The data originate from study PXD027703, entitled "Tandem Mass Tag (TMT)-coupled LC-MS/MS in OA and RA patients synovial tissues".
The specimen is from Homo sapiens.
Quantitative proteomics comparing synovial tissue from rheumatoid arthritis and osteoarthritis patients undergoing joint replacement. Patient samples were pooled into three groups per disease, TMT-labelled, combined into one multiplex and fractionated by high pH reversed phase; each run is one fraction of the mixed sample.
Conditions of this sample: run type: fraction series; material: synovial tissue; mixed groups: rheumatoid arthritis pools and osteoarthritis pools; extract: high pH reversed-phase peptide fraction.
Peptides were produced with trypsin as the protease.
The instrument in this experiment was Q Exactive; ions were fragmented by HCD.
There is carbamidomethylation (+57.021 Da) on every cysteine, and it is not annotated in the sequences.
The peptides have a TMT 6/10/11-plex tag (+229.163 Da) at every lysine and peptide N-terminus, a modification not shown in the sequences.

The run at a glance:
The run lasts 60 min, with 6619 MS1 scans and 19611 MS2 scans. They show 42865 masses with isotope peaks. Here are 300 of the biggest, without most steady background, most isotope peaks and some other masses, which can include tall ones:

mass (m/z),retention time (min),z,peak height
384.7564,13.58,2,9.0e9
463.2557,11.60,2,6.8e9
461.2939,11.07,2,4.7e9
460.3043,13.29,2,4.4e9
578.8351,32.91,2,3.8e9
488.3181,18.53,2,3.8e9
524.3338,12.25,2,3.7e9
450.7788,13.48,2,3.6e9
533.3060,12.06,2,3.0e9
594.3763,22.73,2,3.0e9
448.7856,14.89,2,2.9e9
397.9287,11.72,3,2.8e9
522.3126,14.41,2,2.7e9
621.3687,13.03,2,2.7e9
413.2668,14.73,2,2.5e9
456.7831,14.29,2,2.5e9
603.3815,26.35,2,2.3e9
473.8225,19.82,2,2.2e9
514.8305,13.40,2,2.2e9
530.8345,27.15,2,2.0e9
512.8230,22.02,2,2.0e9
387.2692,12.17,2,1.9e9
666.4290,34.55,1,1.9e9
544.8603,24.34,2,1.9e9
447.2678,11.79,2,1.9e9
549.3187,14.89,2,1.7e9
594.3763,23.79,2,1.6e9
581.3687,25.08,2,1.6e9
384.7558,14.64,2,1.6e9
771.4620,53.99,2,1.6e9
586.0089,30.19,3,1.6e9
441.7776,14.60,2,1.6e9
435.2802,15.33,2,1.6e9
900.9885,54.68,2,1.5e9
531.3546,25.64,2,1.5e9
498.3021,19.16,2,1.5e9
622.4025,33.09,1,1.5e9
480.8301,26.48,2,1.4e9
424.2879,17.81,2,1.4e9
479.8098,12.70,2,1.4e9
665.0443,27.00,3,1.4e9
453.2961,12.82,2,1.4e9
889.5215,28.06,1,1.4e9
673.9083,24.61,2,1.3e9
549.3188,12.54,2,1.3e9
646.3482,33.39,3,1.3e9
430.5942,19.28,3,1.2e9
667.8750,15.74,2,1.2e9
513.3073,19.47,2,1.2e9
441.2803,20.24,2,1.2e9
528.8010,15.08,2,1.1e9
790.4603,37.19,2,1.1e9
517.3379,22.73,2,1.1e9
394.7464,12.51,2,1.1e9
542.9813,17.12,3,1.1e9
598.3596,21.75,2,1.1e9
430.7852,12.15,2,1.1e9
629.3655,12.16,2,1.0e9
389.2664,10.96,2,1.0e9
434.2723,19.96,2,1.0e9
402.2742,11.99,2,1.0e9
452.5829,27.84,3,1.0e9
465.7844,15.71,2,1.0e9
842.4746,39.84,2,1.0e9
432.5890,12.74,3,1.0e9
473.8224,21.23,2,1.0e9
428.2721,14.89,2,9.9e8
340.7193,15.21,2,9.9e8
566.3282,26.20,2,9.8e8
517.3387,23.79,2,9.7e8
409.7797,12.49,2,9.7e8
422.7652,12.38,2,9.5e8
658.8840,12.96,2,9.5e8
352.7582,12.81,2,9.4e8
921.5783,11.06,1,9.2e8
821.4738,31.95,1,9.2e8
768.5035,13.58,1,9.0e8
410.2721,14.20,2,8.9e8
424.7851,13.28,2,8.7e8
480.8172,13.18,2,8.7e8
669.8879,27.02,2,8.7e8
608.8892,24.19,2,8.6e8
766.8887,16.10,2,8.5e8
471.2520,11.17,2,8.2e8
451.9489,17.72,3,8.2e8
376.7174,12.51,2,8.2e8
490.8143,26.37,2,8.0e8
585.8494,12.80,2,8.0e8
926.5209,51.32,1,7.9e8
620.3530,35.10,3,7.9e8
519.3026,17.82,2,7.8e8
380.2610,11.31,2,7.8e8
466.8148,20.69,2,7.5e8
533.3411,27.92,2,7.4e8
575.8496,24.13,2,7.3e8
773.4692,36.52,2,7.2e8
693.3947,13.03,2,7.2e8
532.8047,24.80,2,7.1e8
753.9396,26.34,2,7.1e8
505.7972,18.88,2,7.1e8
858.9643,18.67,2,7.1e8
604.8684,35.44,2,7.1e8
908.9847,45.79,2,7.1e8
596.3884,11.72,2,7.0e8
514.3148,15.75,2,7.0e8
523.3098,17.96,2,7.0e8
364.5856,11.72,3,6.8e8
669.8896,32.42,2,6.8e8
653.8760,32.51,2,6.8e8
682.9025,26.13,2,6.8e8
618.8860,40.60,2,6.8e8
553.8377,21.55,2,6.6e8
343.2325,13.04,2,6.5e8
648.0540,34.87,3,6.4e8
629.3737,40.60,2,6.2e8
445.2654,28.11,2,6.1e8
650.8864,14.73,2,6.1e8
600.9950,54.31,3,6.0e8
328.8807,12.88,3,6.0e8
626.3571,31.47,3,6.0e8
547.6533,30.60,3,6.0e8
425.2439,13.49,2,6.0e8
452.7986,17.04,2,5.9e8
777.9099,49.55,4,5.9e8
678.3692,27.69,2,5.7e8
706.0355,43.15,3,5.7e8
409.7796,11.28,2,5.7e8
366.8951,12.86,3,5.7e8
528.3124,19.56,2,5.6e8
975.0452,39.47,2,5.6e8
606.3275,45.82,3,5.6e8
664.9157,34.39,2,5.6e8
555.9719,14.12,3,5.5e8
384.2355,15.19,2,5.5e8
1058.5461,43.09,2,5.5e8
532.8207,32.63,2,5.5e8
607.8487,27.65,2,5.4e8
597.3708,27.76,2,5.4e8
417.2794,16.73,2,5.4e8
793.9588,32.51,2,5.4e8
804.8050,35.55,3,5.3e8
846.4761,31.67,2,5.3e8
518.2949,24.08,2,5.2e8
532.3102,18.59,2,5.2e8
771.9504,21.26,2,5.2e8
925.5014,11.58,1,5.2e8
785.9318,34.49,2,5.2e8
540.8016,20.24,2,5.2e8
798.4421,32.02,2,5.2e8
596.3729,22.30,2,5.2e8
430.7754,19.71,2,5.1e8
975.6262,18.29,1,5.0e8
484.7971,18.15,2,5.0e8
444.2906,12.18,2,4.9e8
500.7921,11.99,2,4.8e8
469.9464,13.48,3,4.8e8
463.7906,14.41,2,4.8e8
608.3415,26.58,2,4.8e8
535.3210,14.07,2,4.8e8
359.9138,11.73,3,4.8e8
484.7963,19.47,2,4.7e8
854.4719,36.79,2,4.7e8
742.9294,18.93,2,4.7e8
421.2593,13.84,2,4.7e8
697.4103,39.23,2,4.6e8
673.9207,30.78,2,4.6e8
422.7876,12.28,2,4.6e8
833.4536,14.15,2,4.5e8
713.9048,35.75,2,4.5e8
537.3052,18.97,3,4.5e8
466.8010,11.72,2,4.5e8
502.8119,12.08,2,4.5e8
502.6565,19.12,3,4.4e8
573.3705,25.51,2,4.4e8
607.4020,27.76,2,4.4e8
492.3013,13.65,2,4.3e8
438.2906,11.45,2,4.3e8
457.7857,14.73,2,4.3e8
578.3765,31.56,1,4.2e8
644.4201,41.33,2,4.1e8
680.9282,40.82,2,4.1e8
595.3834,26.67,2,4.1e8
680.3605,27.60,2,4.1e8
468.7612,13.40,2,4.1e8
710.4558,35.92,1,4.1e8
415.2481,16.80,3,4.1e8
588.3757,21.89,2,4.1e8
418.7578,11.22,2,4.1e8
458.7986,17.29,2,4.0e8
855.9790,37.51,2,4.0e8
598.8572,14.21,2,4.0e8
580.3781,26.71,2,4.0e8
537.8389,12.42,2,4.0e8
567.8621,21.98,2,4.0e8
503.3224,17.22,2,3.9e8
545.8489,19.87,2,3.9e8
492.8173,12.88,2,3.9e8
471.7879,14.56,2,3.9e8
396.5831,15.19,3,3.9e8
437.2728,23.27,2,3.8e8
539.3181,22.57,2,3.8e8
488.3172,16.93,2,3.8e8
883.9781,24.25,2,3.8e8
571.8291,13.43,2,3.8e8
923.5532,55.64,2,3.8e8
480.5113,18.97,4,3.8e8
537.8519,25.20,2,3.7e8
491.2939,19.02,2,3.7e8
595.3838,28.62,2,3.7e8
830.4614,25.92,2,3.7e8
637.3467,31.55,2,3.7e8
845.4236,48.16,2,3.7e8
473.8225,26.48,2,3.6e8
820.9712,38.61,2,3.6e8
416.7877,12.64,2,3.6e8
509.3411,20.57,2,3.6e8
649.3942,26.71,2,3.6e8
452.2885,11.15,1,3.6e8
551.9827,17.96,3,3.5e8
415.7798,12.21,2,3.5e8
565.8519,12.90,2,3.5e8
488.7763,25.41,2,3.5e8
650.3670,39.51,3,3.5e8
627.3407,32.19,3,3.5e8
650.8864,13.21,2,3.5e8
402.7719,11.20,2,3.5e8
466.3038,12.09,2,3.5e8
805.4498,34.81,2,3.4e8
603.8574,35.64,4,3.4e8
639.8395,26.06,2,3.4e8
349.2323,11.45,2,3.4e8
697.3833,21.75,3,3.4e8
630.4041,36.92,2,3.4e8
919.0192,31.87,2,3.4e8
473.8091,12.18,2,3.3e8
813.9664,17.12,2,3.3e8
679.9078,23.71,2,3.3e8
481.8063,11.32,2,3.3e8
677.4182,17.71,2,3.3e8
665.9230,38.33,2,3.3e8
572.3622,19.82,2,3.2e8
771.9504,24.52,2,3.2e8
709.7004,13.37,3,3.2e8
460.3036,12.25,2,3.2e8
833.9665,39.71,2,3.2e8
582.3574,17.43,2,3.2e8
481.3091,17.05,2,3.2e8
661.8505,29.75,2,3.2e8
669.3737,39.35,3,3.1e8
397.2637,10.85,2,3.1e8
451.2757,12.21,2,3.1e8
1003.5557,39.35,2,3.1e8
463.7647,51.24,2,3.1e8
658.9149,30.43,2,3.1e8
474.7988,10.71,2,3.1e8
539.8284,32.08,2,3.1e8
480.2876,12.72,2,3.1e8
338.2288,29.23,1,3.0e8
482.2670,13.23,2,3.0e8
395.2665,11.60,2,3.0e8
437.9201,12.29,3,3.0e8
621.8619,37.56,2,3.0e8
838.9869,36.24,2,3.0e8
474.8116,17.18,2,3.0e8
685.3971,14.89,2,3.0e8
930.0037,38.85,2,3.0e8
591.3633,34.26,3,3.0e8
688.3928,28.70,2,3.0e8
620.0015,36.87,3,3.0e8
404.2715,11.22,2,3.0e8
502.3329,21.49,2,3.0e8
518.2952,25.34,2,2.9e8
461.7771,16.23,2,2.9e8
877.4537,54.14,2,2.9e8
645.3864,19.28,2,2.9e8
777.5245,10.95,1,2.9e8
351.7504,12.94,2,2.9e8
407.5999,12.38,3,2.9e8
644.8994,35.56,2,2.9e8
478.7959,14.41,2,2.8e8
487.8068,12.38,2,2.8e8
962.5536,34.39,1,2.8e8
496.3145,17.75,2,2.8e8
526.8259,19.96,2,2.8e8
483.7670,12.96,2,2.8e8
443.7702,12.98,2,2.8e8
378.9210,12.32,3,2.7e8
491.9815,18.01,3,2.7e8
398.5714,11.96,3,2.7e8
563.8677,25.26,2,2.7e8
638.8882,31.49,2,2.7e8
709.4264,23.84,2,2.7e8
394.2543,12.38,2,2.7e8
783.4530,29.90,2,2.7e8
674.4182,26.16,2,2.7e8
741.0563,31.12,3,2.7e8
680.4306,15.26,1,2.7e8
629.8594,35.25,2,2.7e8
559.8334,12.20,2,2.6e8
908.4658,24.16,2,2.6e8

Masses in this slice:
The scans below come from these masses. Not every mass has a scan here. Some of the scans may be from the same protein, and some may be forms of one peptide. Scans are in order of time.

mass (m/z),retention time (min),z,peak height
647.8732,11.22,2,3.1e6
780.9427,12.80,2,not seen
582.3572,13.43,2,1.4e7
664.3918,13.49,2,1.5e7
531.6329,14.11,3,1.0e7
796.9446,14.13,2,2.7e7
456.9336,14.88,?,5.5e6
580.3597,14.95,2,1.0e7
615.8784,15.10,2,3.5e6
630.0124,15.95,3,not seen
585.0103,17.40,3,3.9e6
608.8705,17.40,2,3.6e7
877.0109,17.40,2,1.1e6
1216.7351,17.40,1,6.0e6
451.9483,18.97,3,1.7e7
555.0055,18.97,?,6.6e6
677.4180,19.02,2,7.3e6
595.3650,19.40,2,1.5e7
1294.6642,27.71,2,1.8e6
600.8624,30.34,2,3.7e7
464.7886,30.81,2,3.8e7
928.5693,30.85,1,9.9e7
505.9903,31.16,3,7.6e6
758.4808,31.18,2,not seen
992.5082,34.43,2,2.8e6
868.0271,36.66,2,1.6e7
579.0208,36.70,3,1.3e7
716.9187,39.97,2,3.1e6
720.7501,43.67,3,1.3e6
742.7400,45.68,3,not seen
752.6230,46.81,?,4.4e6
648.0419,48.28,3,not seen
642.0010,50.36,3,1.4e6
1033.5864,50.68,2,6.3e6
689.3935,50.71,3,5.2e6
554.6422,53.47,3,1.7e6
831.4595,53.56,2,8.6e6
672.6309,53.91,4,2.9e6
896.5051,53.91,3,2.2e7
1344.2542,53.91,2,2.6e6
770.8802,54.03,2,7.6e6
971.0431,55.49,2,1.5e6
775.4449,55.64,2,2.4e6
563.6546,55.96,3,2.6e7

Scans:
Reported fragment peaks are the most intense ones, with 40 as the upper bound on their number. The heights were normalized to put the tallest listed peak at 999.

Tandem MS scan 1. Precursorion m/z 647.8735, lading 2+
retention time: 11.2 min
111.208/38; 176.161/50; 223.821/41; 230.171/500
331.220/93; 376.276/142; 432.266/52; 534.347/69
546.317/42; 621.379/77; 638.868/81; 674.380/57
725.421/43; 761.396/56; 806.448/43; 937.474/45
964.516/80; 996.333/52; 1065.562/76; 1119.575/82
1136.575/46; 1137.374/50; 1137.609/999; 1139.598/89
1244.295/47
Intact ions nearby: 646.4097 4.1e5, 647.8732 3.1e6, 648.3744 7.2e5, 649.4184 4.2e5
Annotated peaks: y1 +K at 376.276 | y3 +SA at 534.347 | y4 +S at 621.379 | y6 +GQ at 806.448 | y8 +TG at 964.516 | b1 +T at 331.220 | b2 +T at 432.266 | b4 +GG at 546.317 | b5 +Q at 674.380 | b6 +S at 761.396 | precursor-18^2 at 638.868 | cleaved tag at 230.171
Peptide call: TTGGQSSAK (very strong)

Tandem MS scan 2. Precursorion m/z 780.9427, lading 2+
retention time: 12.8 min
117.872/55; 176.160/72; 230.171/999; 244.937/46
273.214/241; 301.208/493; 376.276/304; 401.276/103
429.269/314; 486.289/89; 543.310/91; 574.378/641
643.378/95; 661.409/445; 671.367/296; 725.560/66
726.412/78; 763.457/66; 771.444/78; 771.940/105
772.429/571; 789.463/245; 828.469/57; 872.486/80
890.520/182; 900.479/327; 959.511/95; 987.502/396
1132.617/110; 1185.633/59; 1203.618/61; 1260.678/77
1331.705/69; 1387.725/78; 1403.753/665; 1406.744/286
Annotated peaks: y1 +K at 376.276 | y3 +PT at 574.378 | y4 +S at 661.409 | y5 +Q at 789.463 | y6 +T at 890.520 | y9 +GGQ at 1132.617 | y10 +Q at 1260.678 | b1 +A at 301.208 | b2 +Q at 429.269 | b3 +G at 486.289 | b4 +G at 543.310 | b5 +Q at 671.367 | b7 +TQ at 900.479 | b8 +S at 987.502 | a1 at 273.214 | a2 at 401.276 | a5 at 643.378 | a7 at 872.486 | a8 at 959.511 | precursor-18^2 at 771.940 | cleaved tag at 230.171
Peptide call: AQGGQTQSPTK (very strong)

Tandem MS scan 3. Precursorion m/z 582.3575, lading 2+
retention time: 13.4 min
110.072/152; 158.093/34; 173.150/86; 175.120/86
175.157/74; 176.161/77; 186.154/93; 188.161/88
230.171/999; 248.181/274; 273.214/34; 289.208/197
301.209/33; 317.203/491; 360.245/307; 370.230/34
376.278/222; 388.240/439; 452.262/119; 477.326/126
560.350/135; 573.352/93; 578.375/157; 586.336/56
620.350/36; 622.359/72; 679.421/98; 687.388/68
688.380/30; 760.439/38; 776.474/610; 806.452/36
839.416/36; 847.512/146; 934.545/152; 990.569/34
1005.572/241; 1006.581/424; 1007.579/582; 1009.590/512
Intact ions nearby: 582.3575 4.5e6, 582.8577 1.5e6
Annotated peaks: y1 +K at 376.278 | y2 +T at 477.326 | y3 +T at 578.375 | y4 +T at 679.421 | y5 +P at 776.474 | y6 +A at 847.512 | b1 +S at 317.203 | b2 +A at 388.240 | b4 +PT at 586.336 | b5 +T at 687.388 | b2-18 at 370.230 | a1 at 289.208 | a2 at 360.245 | precursor-18^2 at 573.352 | cleaved tag at 230.171
Peptide call: SAPTTTK (very strong)

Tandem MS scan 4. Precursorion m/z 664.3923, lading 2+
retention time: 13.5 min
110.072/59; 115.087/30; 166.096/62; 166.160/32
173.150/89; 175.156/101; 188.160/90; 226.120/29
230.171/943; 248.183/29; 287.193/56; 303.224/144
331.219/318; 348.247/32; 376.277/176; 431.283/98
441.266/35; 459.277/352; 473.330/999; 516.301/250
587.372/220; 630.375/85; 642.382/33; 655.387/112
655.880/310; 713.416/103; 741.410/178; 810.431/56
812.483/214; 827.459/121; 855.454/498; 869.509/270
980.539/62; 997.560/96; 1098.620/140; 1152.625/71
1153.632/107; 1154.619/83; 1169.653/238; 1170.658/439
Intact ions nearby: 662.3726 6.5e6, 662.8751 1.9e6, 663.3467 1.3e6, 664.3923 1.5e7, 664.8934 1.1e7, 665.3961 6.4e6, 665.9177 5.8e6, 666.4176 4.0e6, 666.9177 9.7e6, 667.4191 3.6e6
Annotated peaks: y1 +K at 376.277 | y2 +P at 473.330 | y3 +N at 587.372 | y5 +PQ at 812.483 | y6 +G at 869.509 | y7 +Q at 997.560 | b1 +T at 331.219 | b2 +Q at 459.277 | b3 +G at 516.301 | b5 +PQ at 741.410 | b6 +N at 855.454 | y7-17 at 980.539 | b2-18 at 441.266 | a1 at 303.224 | a2 at 431.283 | a5 at 713.416 | a6 at 827.459 | precursor-18^2 at 655.387 | precursor-17^2 at 655.880 | int PQ at 226.120 | cleaved tag at 230.171
Peptide call: TQGPQNPK (very strong)

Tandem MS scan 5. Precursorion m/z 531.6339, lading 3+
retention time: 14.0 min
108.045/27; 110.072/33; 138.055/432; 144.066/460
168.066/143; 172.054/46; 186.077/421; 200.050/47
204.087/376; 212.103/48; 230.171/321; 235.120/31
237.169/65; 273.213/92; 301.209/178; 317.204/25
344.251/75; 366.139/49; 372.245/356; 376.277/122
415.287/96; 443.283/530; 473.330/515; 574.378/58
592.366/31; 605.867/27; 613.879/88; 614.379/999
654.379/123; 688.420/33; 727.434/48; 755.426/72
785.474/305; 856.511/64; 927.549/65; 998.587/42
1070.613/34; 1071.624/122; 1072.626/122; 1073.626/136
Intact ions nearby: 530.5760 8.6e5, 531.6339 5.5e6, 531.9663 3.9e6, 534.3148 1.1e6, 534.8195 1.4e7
Annotated peaks: y1 +K at 376.277 | y2 +P at 473.330 | y2^2 at 237.169 | y3 +T at 574.378 | y4 +N at 688.420 | y5 +P at 785.474 | y6 +A at 856.511 | y7 +A at 927.549 | b1 +A at 301.209 | b2 +A at 372.245 | b3 +A at 443.283 | b5 +PN at 654.379 | b6 +T at 755.426 | a1 at 273.213 | a2 at 344.251 | a3 at 415.287 | a6 at 727.434 | HexNAc fragment at 138.055 | HexNAc fragment at 144.066 | HexNAc-2H2O at 168.066 | HexNAc-H2O at 186.077 | HexNAc at 204.087 | HexHexNAc at 366.139 | Y0^2 at 614.379 | int PN at 212.103 | cleaved tag at 230.171
Peptide call: AAAPNT(+365.13)PK (strong)

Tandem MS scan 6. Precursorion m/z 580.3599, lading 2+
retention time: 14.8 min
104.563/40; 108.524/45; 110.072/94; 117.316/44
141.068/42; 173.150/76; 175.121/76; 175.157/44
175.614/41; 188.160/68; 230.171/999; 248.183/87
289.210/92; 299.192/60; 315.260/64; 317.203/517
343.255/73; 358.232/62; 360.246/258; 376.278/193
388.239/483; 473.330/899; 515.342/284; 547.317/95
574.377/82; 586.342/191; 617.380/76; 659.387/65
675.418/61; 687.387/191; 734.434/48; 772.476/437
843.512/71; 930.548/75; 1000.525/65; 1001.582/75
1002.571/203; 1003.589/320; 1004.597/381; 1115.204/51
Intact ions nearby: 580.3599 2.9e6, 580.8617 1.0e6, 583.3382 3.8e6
Annotated peaks: y1 +K at 376.278 | y2 +P at 473.330 | y3 +T at 574.377 | y4 +T at 675.418 | y5 +P at 772.476 | y6 +A at 843.512 | b1 +S at 317.203 | b2 +A at 388.239 | b4 +PT at 586.342 | b5 +T at 687.387 | a1 at 289.210 | a2 at 360.246 | cleaved tag at 230.171
Peptide call: SAPTTPK (very strong)

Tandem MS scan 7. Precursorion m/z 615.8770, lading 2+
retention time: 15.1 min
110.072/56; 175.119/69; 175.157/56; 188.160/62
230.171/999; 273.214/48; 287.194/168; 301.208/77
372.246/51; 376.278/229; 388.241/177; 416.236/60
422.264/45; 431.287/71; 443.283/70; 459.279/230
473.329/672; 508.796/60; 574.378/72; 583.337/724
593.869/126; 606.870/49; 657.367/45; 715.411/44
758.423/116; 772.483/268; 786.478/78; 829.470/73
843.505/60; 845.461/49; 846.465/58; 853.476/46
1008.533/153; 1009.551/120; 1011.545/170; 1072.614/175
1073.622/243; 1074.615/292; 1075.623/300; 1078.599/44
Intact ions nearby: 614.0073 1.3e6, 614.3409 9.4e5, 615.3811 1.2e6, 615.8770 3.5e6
Annotated peaks: y1 +K at 376.278 | y2 +P at 473.329 | y3 +T at 574.378 | y5 +PT at 772.483 | y6 +A at 843.505 | y6^2 at 422.264 | b1 +G at 287.194 | b2 +T at 388.241 | b3 +A at 459.279 | b5 +PT at 657.367 | b6 +T at 758.423 | a3 at 431.287 | precursor-18^2 at 606.870 | cleaved tag at 230.171
Peptide call: GTAPTTPK (very strong)

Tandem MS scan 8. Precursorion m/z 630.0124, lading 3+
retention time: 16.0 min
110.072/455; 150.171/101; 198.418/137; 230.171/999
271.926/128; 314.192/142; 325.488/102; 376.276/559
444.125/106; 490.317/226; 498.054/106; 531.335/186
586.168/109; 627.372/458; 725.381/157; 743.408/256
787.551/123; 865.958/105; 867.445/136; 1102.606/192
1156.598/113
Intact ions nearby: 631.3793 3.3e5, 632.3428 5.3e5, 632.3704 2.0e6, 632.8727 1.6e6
Annotated peaks: y1 +K at 376.276 | y2 +N at 490.317 | y3 +H at 627.372 | y3^2 at 314.192 | b3 +VTT at 531.335 | b5 +PD at 743.408 | imm. H at 110.072 | cleaved tag at 230.171
Peptide call: VTTPDTSTTQHNK (strong)

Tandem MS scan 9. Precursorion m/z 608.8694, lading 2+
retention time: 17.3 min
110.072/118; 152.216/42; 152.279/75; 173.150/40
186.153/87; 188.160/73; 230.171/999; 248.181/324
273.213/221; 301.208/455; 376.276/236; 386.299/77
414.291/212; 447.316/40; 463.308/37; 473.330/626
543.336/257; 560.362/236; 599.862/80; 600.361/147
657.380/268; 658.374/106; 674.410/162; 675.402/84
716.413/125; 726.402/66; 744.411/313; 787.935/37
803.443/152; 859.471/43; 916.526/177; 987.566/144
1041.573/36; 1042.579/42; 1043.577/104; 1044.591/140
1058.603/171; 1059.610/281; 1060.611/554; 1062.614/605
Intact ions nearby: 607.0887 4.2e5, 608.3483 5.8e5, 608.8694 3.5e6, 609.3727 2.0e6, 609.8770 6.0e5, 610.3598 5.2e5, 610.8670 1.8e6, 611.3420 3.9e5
Annotated peaks: y1 +K at 376.276 | y2 +P at 473.330 | y3 +S at 560.362 | y4 +N at 674.410 | y5 +E at 803.443 | y6 +L at 916.526 | b1 +A at 301.208 | b2 +L at 414.291 | b3 +E at 543.336 | b4 +N at 657.380 | b5 +S at 744.411 | b5-18 at 726.402 | a1 at 273.213 | a2 at 386.299 | a5 at 716.413 | precursor-18^2 at 599.862 | precursor-17^2 at 600.361 | cleaved tag at 230.171
Peptide call: ALENSPK (very strong)

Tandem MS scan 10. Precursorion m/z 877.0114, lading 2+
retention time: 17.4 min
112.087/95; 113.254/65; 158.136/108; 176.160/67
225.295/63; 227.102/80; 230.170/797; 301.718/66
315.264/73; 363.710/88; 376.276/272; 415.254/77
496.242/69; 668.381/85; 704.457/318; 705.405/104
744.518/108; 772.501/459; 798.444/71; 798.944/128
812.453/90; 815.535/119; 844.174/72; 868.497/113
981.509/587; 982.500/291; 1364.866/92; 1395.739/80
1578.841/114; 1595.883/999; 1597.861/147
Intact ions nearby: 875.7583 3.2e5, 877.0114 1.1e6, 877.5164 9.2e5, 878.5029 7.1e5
Annotated peaks: y1 +K at 376.276 | y3 +YE at 668.381 | y6 +PSE at 981.509 | y8^2 +AK at 705.405 | b2 +NA at 415.254 | b3 +K at 772.501 | a3 at 744.518 | precursor-17^2 at 868.497 | cleaved tag at 230.170
Peptide call: NAKPSEYEK (strong)

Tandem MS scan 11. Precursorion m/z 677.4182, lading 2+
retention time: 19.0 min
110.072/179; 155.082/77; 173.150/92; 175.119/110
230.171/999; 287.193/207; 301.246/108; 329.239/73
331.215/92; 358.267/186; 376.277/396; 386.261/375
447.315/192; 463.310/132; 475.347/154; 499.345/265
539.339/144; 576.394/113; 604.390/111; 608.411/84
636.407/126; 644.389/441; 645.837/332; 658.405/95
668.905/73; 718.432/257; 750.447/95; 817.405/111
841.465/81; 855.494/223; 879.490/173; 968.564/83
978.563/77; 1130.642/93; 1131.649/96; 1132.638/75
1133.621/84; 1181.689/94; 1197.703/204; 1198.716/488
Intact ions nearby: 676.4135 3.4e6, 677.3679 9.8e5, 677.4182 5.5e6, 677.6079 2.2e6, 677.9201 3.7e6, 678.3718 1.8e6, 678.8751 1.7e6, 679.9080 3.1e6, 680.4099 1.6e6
Annotated peaks: y1 +K at 376.277 | y2 +V at 475.347 | y3 +E at 604.390 | y4 +N at 718.432 | y5 +H at 855.494 | y6 +L at 968.564 | b1 +G at 287.193 | b2 +V at 386.261 | b3 +L at 499.345 | b4 +H at 636.407 | b5 +N at 750.447 | b6 +E at 879.490 | b7 +V at 978.563 | a2 at 358.267 | a4 at 608.411 | precursor-17^2 at 668.905 | imm. H at 110.072 | cleaved tag at 230.171
Peptide call: GVLHNEVK (very strong)

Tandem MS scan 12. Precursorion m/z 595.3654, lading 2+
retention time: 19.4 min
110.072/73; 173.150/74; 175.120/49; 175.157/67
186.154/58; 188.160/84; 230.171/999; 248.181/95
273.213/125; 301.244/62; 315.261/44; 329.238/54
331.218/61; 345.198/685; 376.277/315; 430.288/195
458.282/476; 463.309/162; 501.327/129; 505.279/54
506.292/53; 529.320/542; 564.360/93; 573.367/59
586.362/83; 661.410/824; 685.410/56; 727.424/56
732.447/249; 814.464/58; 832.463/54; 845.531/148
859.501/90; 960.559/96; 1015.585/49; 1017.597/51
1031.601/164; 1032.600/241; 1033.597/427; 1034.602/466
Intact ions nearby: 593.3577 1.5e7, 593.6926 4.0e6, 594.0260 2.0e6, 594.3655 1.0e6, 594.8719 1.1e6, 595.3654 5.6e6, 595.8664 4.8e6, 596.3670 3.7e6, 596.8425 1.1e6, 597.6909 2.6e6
Annotated peaks: y1 +K at 376.277 | y2 +S at 463.309 | y3 +T at 564.360 | y4 +P at 661.410 | y5 +A at 732.447 | y6 +L at 845.531 | b1 +D at 345.198 | b2 +L at 458.282 | b3 +A at 529.320 | b5 +PT at 727.424 | a2 at 430.288 | a3 at 501.327 | precursor-18^2 at 586.362 | cleaved tag at 230.171
Peptide call: DLAPTSK (very strong)

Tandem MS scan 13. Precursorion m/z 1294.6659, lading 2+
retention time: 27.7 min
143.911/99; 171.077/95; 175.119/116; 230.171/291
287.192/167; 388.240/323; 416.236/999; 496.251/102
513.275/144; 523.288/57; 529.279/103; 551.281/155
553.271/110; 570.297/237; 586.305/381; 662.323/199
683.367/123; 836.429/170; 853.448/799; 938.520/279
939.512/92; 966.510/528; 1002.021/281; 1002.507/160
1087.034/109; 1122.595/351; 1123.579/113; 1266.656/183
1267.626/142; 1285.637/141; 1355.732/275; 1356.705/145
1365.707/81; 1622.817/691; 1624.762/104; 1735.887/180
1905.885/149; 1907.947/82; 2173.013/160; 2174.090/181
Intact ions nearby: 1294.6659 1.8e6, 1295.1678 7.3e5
Annotated peaks: nothing assigned
Peptide call: none found

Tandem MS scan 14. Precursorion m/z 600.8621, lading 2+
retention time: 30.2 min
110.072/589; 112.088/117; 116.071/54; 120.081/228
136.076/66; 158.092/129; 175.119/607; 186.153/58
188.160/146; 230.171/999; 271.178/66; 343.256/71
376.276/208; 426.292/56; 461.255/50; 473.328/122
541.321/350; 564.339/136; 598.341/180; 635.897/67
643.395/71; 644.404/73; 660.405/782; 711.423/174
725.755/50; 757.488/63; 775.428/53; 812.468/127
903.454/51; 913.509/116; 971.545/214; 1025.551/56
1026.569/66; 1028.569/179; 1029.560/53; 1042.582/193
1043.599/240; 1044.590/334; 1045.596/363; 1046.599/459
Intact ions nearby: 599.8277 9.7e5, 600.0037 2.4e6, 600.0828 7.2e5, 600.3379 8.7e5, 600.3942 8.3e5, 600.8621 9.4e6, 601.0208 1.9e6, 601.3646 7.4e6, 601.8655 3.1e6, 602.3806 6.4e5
Annotated peaks: y1 +R at 175.119 | y6 at 660.405 | y7 +D at 775.428 | b2 +PV at 426.292 | b3 +D at 541.321 | b4 +G at 598.341 | b5 +L at 711.423 | b6 +T at 812.468 | b7 +T at 913.509 | y1-17 at 158.092 | y2-17 at 271.178 | imm. R-17 at 112.088 | cleaved tag at 230.171
Peptide call: PVDGLTTLR (very strong)

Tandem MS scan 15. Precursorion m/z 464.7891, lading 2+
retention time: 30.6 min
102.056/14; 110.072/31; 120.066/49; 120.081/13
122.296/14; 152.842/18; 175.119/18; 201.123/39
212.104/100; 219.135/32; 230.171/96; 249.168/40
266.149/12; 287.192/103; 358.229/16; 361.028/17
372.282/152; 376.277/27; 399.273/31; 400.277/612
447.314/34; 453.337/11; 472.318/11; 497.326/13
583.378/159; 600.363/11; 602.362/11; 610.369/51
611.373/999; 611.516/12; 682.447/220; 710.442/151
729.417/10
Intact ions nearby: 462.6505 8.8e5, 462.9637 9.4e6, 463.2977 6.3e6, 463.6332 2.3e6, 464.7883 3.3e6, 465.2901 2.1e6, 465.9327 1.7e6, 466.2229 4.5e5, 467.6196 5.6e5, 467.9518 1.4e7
Annotated peaks: y1 +T at 120.066 | y2 +V at 219.135 | b1 +G at 287.192 | b2 +L at 400.277 | b3 +P at 497.326 | b4 +N at 611.373 | b5 +V at 710.442 | y1-18 at 102.056 | y2-18 at 201.123 | a2 at 372.282 | a4 at 583.378 | a5 at 682.447 | int PN at 212.104 | cleaved tag at 230.171
Peptide call: GLPNVVT (very strong)

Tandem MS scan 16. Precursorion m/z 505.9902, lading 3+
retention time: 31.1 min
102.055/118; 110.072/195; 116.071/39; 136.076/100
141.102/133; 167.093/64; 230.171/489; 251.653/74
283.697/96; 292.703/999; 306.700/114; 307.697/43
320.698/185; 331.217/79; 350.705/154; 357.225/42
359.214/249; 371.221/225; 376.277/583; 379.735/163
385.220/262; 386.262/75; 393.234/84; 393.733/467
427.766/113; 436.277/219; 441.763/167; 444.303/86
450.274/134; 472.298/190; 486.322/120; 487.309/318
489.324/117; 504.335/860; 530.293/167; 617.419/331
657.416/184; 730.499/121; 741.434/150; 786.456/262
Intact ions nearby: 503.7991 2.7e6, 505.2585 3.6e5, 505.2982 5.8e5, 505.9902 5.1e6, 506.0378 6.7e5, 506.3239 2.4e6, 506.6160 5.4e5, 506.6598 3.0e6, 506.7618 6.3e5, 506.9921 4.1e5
Annotated peaks: y1 +K at 376.277 | y2 +Q at 504.335 | y3 +L at 617.419 | y4 +I at 730.499 | b2 +LE at 472.298 | b5 +VTN at 786.456 | y2-18 at 486.322 | y2-17 at 487.309 | a2 at 444.303 | imm. E at 102.055 | cleaved tag at 230.171
Peptide call: LEVTNILQK (very strong)

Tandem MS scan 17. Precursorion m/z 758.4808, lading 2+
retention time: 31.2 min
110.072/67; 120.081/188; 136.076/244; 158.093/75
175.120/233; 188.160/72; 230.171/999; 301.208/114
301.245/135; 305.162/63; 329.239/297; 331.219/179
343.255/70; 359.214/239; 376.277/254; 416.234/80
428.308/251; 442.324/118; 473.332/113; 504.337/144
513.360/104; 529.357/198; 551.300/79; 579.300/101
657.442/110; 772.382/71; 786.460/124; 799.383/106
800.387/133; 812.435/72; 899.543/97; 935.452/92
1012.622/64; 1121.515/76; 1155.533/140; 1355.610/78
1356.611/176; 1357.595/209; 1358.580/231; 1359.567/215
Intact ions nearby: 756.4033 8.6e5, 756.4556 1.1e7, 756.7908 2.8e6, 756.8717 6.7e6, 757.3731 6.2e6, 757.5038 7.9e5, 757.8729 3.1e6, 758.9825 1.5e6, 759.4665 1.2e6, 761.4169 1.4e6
The same neutral mass as scan 16, at another charge and at about the same time. Shared peaks include that scan's b5, y1 and y2.
Annotated peaks: y1 +K at 376.277 | y2 +Q at 504.337 | b1 +L at 343.255 | b5 at 786.460 | b6 +I at 899.543 | b7 +L at 1012.622 | cleaved tag at 230.171
Peptide call: LEVTNILQK (strong)

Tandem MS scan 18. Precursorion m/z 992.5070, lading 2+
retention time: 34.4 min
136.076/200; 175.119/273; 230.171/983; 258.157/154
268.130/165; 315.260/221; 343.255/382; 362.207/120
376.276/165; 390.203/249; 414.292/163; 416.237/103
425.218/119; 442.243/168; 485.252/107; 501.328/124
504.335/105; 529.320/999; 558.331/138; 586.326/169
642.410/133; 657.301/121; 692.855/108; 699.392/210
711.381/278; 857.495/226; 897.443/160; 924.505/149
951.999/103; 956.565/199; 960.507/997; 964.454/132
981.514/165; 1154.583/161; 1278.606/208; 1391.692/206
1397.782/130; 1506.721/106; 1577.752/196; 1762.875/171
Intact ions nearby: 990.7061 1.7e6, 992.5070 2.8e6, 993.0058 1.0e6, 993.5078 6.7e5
Annotated peaks: y1 +R at 175.119 | b1 +I at 343.255 | b2 +A at 414.292 | b3 +D at 529.320 | b4 +I at 642.410 | b6 +SQ at 857.495 | b7 +V at 956.565 | y2-64 at 258.157 | y8-64 at 964.454 | y11-64 at 1278.606 | y12-64 at 1391.692 | y13-64 at 1506.721 | y14-64 at 1577.752 | a1 at 315.260 | a3 at 501.328 | precursor-64^2 at 960.507 | imm. Y at 136.076 | cleaved tag at 230.171
Peptide call: IADISQVYTQNAEM(+15.99)R (very strong)

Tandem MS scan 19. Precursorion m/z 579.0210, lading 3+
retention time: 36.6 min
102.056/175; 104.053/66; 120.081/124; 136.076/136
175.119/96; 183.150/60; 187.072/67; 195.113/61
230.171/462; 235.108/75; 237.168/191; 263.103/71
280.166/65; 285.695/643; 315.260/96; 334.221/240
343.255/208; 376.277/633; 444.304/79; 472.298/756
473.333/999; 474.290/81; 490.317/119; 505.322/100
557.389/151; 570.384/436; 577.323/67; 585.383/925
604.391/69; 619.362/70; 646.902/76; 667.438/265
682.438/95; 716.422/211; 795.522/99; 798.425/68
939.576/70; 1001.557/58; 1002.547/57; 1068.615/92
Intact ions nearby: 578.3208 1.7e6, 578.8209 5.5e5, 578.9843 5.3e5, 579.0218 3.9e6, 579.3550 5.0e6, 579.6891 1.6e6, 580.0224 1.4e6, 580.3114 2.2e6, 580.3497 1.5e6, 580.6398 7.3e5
Annotated peaks: y1 +K at 376.277 | y2 +P at 473.333 | y2^2 at 237.168 | y3 +P at 570.384 | y3^2 at 285.695 | y4 +P at 667.438 | y4^2 at 334.221 | b1 +L at 343.255 | b2 +E at 472.298 | b3 +I at 585.383 | b4 +P at 682.438 | b5 +I at 795.522 | b7 +SG at 939.576 | b8 +E at 1068.615 | a1 at 315.260 | a2 at 444.304 | a3 at 557.389 | int GE at 187.072 | int PP at 195.113 | imm. E at 102.056 | cleaved tag at 230.171
Peptide call: LEIPISGEPPPK (very strong)

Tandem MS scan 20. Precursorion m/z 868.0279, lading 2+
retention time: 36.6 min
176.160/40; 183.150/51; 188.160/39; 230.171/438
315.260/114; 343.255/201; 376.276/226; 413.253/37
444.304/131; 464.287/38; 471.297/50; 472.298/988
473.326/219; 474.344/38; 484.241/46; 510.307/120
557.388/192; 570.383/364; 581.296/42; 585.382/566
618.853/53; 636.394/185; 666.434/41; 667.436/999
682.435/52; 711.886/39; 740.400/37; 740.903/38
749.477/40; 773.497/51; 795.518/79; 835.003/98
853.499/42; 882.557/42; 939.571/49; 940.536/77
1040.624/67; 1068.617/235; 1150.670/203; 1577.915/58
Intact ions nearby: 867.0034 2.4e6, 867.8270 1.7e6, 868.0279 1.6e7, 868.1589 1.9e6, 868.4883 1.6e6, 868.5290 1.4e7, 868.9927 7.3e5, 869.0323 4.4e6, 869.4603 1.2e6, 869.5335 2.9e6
Same neutral mass as scan 19, at another charge and at about the same time. Shared peaks include scan 19's b4, b5, b7, b8, y1, y2, y3 and y4.
Annotated peaks: y1 +K at 376.276 | y2 +P at 473.326 | y3 +P at 570.383 | y4 +P at 667.436 | y6 +GE at 853.499 | y7 +S at 940.536 | y9 +PI at 1150.670 | b1 +L at 343.255 | b2 +E at 472.298 | b3 +I at 585.382 | b4 +P at 682.435 | b5 +I at 795.518 | b6 +S at 882.557 | b7 +G at 939.571 | b8 +E at 1068.617 | a1 at 315.260 | a2 at 444.304 | a3 at 557.388 | a8 at 1040.624 | int PISGE at 484.241 | int PISGEP at 581.296 | cleaved tag at 230.171
Peptide call: LEIPISGEPPPK (very strong)

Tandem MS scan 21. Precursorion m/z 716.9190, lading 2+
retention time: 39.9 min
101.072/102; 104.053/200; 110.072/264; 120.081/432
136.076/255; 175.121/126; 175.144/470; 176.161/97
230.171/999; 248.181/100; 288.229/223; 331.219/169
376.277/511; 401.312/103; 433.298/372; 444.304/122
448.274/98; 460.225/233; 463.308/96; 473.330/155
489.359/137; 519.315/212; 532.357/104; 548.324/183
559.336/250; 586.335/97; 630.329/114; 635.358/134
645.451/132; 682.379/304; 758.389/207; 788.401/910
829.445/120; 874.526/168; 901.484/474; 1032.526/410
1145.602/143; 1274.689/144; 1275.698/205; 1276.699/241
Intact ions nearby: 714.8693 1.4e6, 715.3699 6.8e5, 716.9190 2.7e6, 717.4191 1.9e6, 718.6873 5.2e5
Annotated peaks: y1 +K at 376.277 | y2 +L at 489.359 | y5 +AQW at 874.526 | b2 +DD at 460.225 | b4 +VA at 630.329 | b5 +Q at 758.389 | imm. Q at 101.072 | cleaved tag at 230.171
Peptide call: DDVAQWLK (strong)

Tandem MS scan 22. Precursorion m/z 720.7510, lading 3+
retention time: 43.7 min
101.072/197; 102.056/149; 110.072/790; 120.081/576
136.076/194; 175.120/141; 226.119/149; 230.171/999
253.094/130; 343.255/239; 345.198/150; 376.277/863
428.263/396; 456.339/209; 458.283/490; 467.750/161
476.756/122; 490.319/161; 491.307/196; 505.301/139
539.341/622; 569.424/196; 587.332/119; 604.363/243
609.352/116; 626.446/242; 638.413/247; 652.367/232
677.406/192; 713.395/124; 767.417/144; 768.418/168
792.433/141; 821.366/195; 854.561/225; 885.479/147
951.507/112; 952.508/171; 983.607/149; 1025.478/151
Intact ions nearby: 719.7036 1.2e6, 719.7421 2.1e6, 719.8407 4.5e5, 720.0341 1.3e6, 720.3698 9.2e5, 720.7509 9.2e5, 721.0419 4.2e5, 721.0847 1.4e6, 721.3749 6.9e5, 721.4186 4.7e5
Annotated peaks: y1 +K at 376.277 | y2 +Y at 539.341 | y3 +V at 638.413 | b1 +I at 343.255 | b2 +L at 456.339 | b3 +I at 569.424 | b4 +G at 626.446 | b6 +ID at 854.561 | b7 +E at 983.607 | imm. Q at 101.072 | imm. E at 102.056 | imm. Y at 136.076 | cleaved tag at 230.171
Peptide call: ILIGIDEEQGPQVYK (very strong)

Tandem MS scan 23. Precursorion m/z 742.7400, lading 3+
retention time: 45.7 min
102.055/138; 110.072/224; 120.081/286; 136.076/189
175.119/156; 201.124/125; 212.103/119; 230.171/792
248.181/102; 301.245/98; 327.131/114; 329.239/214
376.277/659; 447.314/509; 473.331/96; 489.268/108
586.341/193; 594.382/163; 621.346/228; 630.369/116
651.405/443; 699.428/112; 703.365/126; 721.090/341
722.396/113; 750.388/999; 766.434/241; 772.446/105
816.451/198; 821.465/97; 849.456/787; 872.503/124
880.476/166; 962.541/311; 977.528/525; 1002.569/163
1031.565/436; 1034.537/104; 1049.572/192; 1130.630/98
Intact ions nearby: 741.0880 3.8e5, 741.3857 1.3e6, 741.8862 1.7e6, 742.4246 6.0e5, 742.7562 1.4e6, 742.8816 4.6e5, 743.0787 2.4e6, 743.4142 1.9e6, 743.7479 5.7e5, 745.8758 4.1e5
Annotated peaks: y1 +K at 376.277 | y2 +A at 447.314 | y3 +F at 594.382 | y4 +G at 651.405 | y5 +D at 766.434 | y6 +N at 880.476 | y7 +P at 977.528 | y7^2 at 489.268 | b1 +V at 329.239 | b3 +YE at 621.346 | b4 +E at 750.388 | b5 +V at 849.456 | b6 +L at 962.541 | b7 +S at 1049.572 | b7-18 at 1031.565 | b8-18 at 1130.630 | a1 at 301.245 | a4 at 722.396 | a5 at 821.465 | int LS at 201.124 | int PN at 212.103 | int PND at 327.131 | imm. E at 102.055 | imm. F at 120.081 | imm. Y at 136.076 | cleaved tag at 230.171
Peptide call: VYEEVLSVTPNDGFAK (very strong)

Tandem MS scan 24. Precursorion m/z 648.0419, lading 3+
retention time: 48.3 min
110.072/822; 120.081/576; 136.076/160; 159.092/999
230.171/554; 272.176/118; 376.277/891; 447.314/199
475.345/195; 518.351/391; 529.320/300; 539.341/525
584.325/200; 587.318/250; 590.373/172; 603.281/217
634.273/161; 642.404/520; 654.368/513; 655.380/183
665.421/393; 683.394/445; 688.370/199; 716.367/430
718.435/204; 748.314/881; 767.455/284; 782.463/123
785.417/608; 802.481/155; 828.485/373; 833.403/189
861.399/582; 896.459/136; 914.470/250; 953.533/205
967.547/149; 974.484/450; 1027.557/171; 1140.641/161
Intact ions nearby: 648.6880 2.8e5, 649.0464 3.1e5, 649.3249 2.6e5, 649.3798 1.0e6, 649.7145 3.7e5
Annotated peaks: y1 +K at 376.277 | y2 +A at 447.314 | y3 +A at 518.351 | y4 +F at 665.421 | y5 +H at 802.481 | b3 +DEE at 603.281 | b4 +L at 716.367 | b6 +PT at 914.470 | b7 +L at 1027.557 | b8 +L at 1140.641 | b6-18 at 896.459 | a4 at 688.370 | imm. H at 110.072 | imm. F at 120.081 | cleaved tag at 230.171
Peptide call: DEELPTLLHFAAK (very strong)

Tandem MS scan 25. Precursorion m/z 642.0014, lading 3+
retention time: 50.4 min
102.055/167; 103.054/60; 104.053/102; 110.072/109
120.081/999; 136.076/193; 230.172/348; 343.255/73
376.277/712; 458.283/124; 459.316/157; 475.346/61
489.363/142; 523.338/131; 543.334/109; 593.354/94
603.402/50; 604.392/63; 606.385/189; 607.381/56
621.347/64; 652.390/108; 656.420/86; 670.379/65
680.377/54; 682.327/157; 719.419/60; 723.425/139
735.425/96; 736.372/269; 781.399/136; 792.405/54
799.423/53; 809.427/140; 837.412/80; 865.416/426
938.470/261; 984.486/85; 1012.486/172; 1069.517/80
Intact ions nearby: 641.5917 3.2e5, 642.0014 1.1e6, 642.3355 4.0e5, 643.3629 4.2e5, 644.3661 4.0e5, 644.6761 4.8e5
Annotated peaks: y1 +K at 376.277 | y3 +FM(+15.99) at 670.379 | y4 +E at 799.423 | b1 +I at 343.255 | b2 +D at 458.283 | b3 +Y at 621.347 | b4 +D at 736.372 | b5 +E at 865.416 | b6 +F at 1012.486 | y2-64 at 459.316 | y3-64 at 606.385 | y4-64 at 735.425 | a3 at 593.354 | a6 at 984.486 | imm. E at 102.055 | imm. M at 104.053 | imm. F at 120.081 | imm. Y at 136.076 | cleaved tag at 230.172
Peptide call: IDYDEFLEFM(+15.99)K (very strong)

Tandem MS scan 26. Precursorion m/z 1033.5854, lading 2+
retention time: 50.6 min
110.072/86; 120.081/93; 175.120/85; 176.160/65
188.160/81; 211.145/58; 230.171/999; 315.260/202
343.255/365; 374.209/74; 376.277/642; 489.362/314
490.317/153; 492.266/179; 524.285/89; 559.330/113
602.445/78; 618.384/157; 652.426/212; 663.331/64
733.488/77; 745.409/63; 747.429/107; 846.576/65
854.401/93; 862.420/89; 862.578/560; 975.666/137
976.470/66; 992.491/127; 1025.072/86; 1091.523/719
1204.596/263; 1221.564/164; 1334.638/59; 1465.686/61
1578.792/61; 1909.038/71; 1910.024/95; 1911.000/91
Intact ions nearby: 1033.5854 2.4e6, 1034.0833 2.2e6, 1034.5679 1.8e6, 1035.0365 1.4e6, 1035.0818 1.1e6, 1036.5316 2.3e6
Annotated peaks: y1 +K at 376.277 | y2 +L at 489.362 | y3 +Y at 652.426 | b1 +L at 343.255 | b3 +FQ at 618.384 | b4 +E at 747.429 | b7 +DND at 1091.523 | b8 +I at 1204.596 | a1 at 315.260 | precursor-17^2 at 1025.072 | int IP at 211.145 | int PLY at 374.209 | imm. F at 120.081 | cleaved tag at 230.171
Peptide call: LFQEDNDIPLYLK (very strong)

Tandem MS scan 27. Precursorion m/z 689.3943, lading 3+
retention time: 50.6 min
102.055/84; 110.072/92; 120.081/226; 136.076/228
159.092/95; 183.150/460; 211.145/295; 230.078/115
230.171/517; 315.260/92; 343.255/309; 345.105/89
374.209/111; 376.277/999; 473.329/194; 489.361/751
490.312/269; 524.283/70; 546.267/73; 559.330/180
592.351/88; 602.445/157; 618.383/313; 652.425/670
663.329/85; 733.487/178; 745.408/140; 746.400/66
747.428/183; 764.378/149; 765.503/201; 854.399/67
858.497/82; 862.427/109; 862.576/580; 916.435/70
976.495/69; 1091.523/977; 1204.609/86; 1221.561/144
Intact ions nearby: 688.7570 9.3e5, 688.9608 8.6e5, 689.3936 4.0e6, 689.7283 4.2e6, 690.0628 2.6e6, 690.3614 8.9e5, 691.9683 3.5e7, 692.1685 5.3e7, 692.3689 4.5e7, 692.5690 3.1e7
Same neutral mass as scan 26, at another charge and at about the same time. The peaks in common include scan 26's b1, b3, b4, b7, b8, y1, y2 and y3.
Annotated peaks: y1 +K at 376.277 | y2 +L at 489.361 | y3 +Y at 652.425 | y4 +L at 765.503 | b1 +L at 343.255 | b3 +FQ at 618.383 | b4 +E at 747.428 | b6 +DN at 976.495 | b7 +D at 1091.523 | b8 +I at 1204.609 | a1 at 315.260 | int IP-28 at 183.150 | int IP at 211.145 | int DN at 230.078 | int DND at 345.105 | int PLY at 374.209 | imm. E at 102.055 | imm. F at 120.081 | imm. Y at 136.076 | cleaved tag at 230.171
Peptide call: LFQEDNDIPLYLK (very strong)

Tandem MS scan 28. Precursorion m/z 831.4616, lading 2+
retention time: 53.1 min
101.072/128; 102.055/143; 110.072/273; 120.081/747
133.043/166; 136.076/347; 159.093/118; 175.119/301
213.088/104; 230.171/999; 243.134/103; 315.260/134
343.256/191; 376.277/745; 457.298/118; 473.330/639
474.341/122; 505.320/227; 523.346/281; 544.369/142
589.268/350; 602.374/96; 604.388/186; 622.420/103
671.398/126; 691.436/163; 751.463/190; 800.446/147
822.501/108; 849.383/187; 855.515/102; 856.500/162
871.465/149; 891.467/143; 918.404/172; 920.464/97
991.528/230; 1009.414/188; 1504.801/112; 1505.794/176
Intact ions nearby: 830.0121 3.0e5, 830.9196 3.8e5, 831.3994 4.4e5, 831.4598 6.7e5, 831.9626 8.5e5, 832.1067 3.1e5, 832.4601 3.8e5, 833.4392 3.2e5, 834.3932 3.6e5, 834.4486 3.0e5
Annotated peaks: y1 +R at 175.119 | y8 at 991.528 | b1 +L at 343.256 | b2 +N at 457.298 | b4 +VD at 671.398 | b5 +E at 800.446 | b6 +A at 871.465 | a1 at 315.260 | imm. Q at 101.072 | imm. E at 102.055 | imm. F at 120.081 | cleaved tag at 230.171
Peptide call: LNVDEAFEQLVR (very strong)

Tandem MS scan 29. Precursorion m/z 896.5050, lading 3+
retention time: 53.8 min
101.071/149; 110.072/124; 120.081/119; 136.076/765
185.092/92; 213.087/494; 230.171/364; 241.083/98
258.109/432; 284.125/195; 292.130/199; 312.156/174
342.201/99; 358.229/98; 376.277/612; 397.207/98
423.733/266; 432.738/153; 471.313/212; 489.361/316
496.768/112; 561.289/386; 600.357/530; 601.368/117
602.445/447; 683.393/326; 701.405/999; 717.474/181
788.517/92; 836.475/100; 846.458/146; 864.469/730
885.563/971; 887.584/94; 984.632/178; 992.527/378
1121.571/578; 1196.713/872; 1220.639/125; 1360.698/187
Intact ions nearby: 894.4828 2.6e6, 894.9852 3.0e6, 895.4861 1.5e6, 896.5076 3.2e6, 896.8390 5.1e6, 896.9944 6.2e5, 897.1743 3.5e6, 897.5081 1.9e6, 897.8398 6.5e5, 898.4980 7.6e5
Annotated peaks: y1 +K at 376.277 | y2 +L at 489.361 | y3 +L at 602.445 | y4 +D at 717.474 | y5 +A at 788.517 | y6 +P at 885.563 | y7 +V at 984.632 | y9 +PD at 1196.713 | b2 +GA at 358.229 | b3 +I at 471.313 | b4 +E at 600.357 | b5 +T at 701.405 | b6 +Y at 864.469 | b7 +Q at 992.527 | b8 +E at 1121.571 | b9 +V at 1220.639 | b5-18 at 683.393 | b6-18 at 846.458 | b11-18 at 1360.698 | a6 at 836.475 | int PD-28 at 185.092 | int PD at 213.087 | int QE at 258.109 | int PAD at 284.125 | int YQ at 292.130 | int PDV at 312.156 | int DLL at 342.201 | int PADL at 397.207 | imm. Q at 101.071 | imm. Y at 136.076 | cleaved tag at 230.171
Peptide call: GAIETYQEVASLPDVPADLLK (very strong)

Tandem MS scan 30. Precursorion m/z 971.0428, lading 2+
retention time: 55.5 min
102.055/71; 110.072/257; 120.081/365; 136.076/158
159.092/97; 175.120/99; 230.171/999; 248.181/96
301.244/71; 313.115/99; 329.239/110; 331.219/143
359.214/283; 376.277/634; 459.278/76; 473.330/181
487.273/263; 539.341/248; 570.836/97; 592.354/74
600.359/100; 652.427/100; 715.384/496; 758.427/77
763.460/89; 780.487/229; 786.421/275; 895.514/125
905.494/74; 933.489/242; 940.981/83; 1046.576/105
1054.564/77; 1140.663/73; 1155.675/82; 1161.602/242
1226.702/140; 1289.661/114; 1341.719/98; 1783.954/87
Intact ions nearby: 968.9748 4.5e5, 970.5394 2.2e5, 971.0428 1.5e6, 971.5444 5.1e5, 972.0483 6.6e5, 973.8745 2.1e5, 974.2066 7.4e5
Annotated peaks: y1 +K at 376.277 | y2 +Y at 539.341 | y3 +L at 652.427 | y4 +Q at 780.487 | y5 +D at 895.514 | y7 +FI at 1155.675 | y8 +A at 1226.702 | y9 +D at 1341.719 | b1 +E at 359.214 | b2 +Q at 487.273 | b3 +L at 600.359 | b4 +D at 715.384 | b5 +A at 786.421 | b6 +F at 933.489 | b7 +I at 1046.576 | b8 +D at 1161.602 | b9 +Q at 1289.661 | y4-17 at 763.460 | a1 at 331.219 | a2 at 459.278 | a5 at 758.427 | a6 at 905.494 | imm. E at 102.055 | imm. F at 120.081 | imm. Y at 136.076 | cleaved tag at 230.171
Peptide call: EQLDAFIDQLYK (very strong)

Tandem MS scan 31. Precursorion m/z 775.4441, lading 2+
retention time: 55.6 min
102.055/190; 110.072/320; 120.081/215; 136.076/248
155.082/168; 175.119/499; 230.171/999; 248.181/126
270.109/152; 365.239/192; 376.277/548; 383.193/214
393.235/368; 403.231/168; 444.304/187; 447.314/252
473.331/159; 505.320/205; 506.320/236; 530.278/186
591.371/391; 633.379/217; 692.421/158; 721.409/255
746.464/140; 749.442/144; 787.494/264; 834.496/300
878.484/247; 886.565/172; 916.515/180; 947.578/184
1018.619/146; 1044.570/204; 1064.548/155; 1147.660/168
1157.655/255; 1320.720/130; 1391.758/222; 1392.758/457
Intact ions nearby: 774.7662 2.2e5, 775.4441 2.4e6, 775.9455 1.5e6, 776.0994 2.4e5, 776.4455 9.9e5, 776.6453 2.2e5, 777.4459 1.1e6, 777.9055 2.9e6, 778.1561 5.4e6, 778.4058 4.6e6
Annotated peaks: y1 +R at 175.119 | y3 +VE at 403.231 | y8 at 916.515 | y9 +Q at 1044.570 | y10 +L at 1157.655 | b1 +Y at 393.235 | b2 +L at 506.320 | b4 +QS at 721.409 | b5 +L at 834.496 | b6 +L at 947.578 | b7 +A at 1018.619 | b8 +E at 1147.660 | a1 at 365.239 | imm. E at 102.055 | imm. Y at 136.076 | cleaved tag at 230.171
Peptide call: YLQSLLAEVER (very strong)

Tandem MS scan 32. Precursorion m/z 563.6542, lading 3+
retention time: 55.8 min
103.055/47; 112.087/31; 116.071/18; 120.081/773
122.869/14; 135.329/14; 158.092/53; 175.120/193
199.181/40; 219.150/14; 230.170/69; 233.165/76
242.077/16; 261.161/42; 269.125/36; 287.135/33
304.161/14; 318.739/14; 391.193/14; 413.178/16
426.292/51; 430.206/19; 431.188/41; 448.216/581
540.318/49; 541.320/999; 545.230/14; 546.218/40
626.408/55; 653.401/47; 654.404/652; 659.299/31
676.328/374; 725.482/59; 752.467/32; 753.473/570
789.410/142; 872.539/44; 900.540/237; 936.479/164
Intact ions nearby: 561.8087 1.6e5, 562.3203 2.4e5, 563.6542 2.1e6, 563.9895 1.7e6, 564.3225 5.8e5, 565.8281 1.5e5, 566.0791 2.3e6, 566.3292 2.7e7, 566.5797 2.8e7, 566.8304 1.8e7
Annotated peaks: nothing assigned
Peptide call: none found

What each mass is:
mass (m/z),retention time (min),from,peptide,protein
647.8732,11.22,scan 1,TTGGQSSAK,MYBPC1
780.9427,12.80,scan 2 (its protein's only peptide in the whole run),AQGGQTQSPTK,CAP2 (rests on one peptide)
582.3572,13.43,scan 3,SAPTTTK,PRG4
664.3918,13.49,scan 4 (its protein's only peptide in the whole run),TQGPQNPK,ACOT9 (rests on one peptide)
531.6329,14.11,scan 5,AAAPNT(+365.13)PK,PRG4
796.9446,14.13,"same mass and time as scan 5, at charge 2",AAAPNT(+365.13)PK,PRG4
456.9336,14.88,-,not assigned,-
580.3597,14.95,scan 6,SAPTTPK,PRG4
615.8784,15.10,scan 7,GTAPTTPK,PRG4
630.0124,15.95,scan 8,VTTPDTSTTQHNK,PRG4
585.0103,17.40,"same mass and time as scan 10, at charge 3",NAKPSEYEK,MYBPC1
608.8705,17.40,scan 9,ALENSPK,PRG4
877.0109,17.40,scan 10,NAKPSEYEK,MYBPC1
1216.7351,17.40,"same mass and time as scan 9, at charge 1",ALENSPK,PRG4
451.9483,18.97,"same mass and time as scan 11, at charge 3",GVLHNEVK,PRG4
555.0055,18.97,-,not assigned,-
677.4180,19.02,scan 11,GVLHNEVK,PRG4
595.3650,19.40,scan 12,DLAPTSK,PRG4
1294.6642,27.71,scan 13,not assigned,-
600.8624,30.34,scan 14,PVDGLTTLR,PRG4
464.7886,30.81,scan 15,GLPNVVT,PRG4
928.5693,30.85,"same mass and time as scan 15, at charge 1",GLPNVVT,PRG4
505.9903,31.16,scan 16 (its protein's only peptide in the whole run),LEVTNILQK,RPGRIP1 (rests on one peptide)
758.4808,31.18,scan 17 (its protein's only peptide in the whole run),LEVTNILQK,RPGRIP1 (rests on one peptide)
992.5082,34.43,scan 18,IADISQVYTQNAEM(+15.99)R,PSMA6
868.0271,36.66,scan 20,LEIPISGEPPPK,MYBPC1
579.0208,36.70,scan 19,LEIPISGEPPPK,MYBPC1
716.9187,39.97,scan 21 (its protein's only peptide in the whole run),DDVAQWLK,ETV6 (rests on one peptide)
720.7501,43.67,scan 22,ILIGIDEEQGPQVYK,PSMA6
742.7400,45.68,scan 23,VYEEVLSVTPNDGFAK,ASPH
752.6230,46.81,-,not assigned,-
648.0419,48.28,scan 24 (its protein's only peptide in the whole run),DEELPTLLHFAAK,PIK3AP1 (rests on one peptide)
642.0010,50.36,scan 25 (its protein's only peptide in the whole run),IDYDEFLEFM(+15.99)K,TNNC1 (rests on one peptide)
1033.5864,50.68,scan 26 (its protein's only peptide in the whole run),LFQEDNDIPLYLK,COX7A1 (rests on one peptide)
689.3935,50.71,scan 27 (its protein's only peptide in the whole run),LFQEDNDIPLYLK,COX7A1 (rests on one peptide)
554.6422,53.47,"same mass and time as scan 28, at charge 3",LNVDEAFEQLVR,RRAS
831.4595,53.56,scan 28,LNVDEAFEQLVR,RRAS
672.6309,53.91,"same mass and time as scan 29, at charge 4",GAIETYQEVASLPDVPADLLK,ASPH
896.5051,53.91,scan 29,GAIETYQEVASLPDVPADLLK,ASPH
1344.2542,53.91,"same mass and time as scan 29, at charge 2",GAIETYQEVASLPDVPADLLK,ASPH
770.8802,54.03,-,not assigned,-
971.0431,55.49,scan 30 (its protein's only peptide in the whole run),EQLDAFIDQLYK,SMYD5 (rests on one peptide)
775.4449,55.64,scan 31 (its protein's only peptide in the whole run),YLQSLLAEVER,LUC7L3 (rests on one peptide)
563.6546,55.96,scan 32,not assigned,-

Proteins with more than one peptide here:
- Scans 1, 10, 19 and 20: 3 peptides of Myosin-binding protein C, slow-type (MYBPC1, Q00872). These scans cover residues 216-224, 417-425 and 545-556 of its 1141 residues.
- Scans 3, 5, 6, 7, 8, 9, 11, 12, 14 and 15: 10 peptides of Proteoglycan 4 (PRG4, Q92954). These scans cover residues 233-245, 320-326, 373-379, 529-535, 671-678, 756-763, 888-894, 1150-1158, 1331-1338 and 1345-1351 of its 1404 residues.
- Scans 18 and 22: 2 peptides of Proteasome subunit alpha type-6 (PSMA6, P60900). These scans cover residues 118-132 and 139-153 of its 246 residues.
- Scans 23 and 29: 2 peptides of Aspartyl/asparaginyl beta-hydroxylase (ASPH, Q12797). These scans cover residues 400-420 and 476-491 of its 758 residues.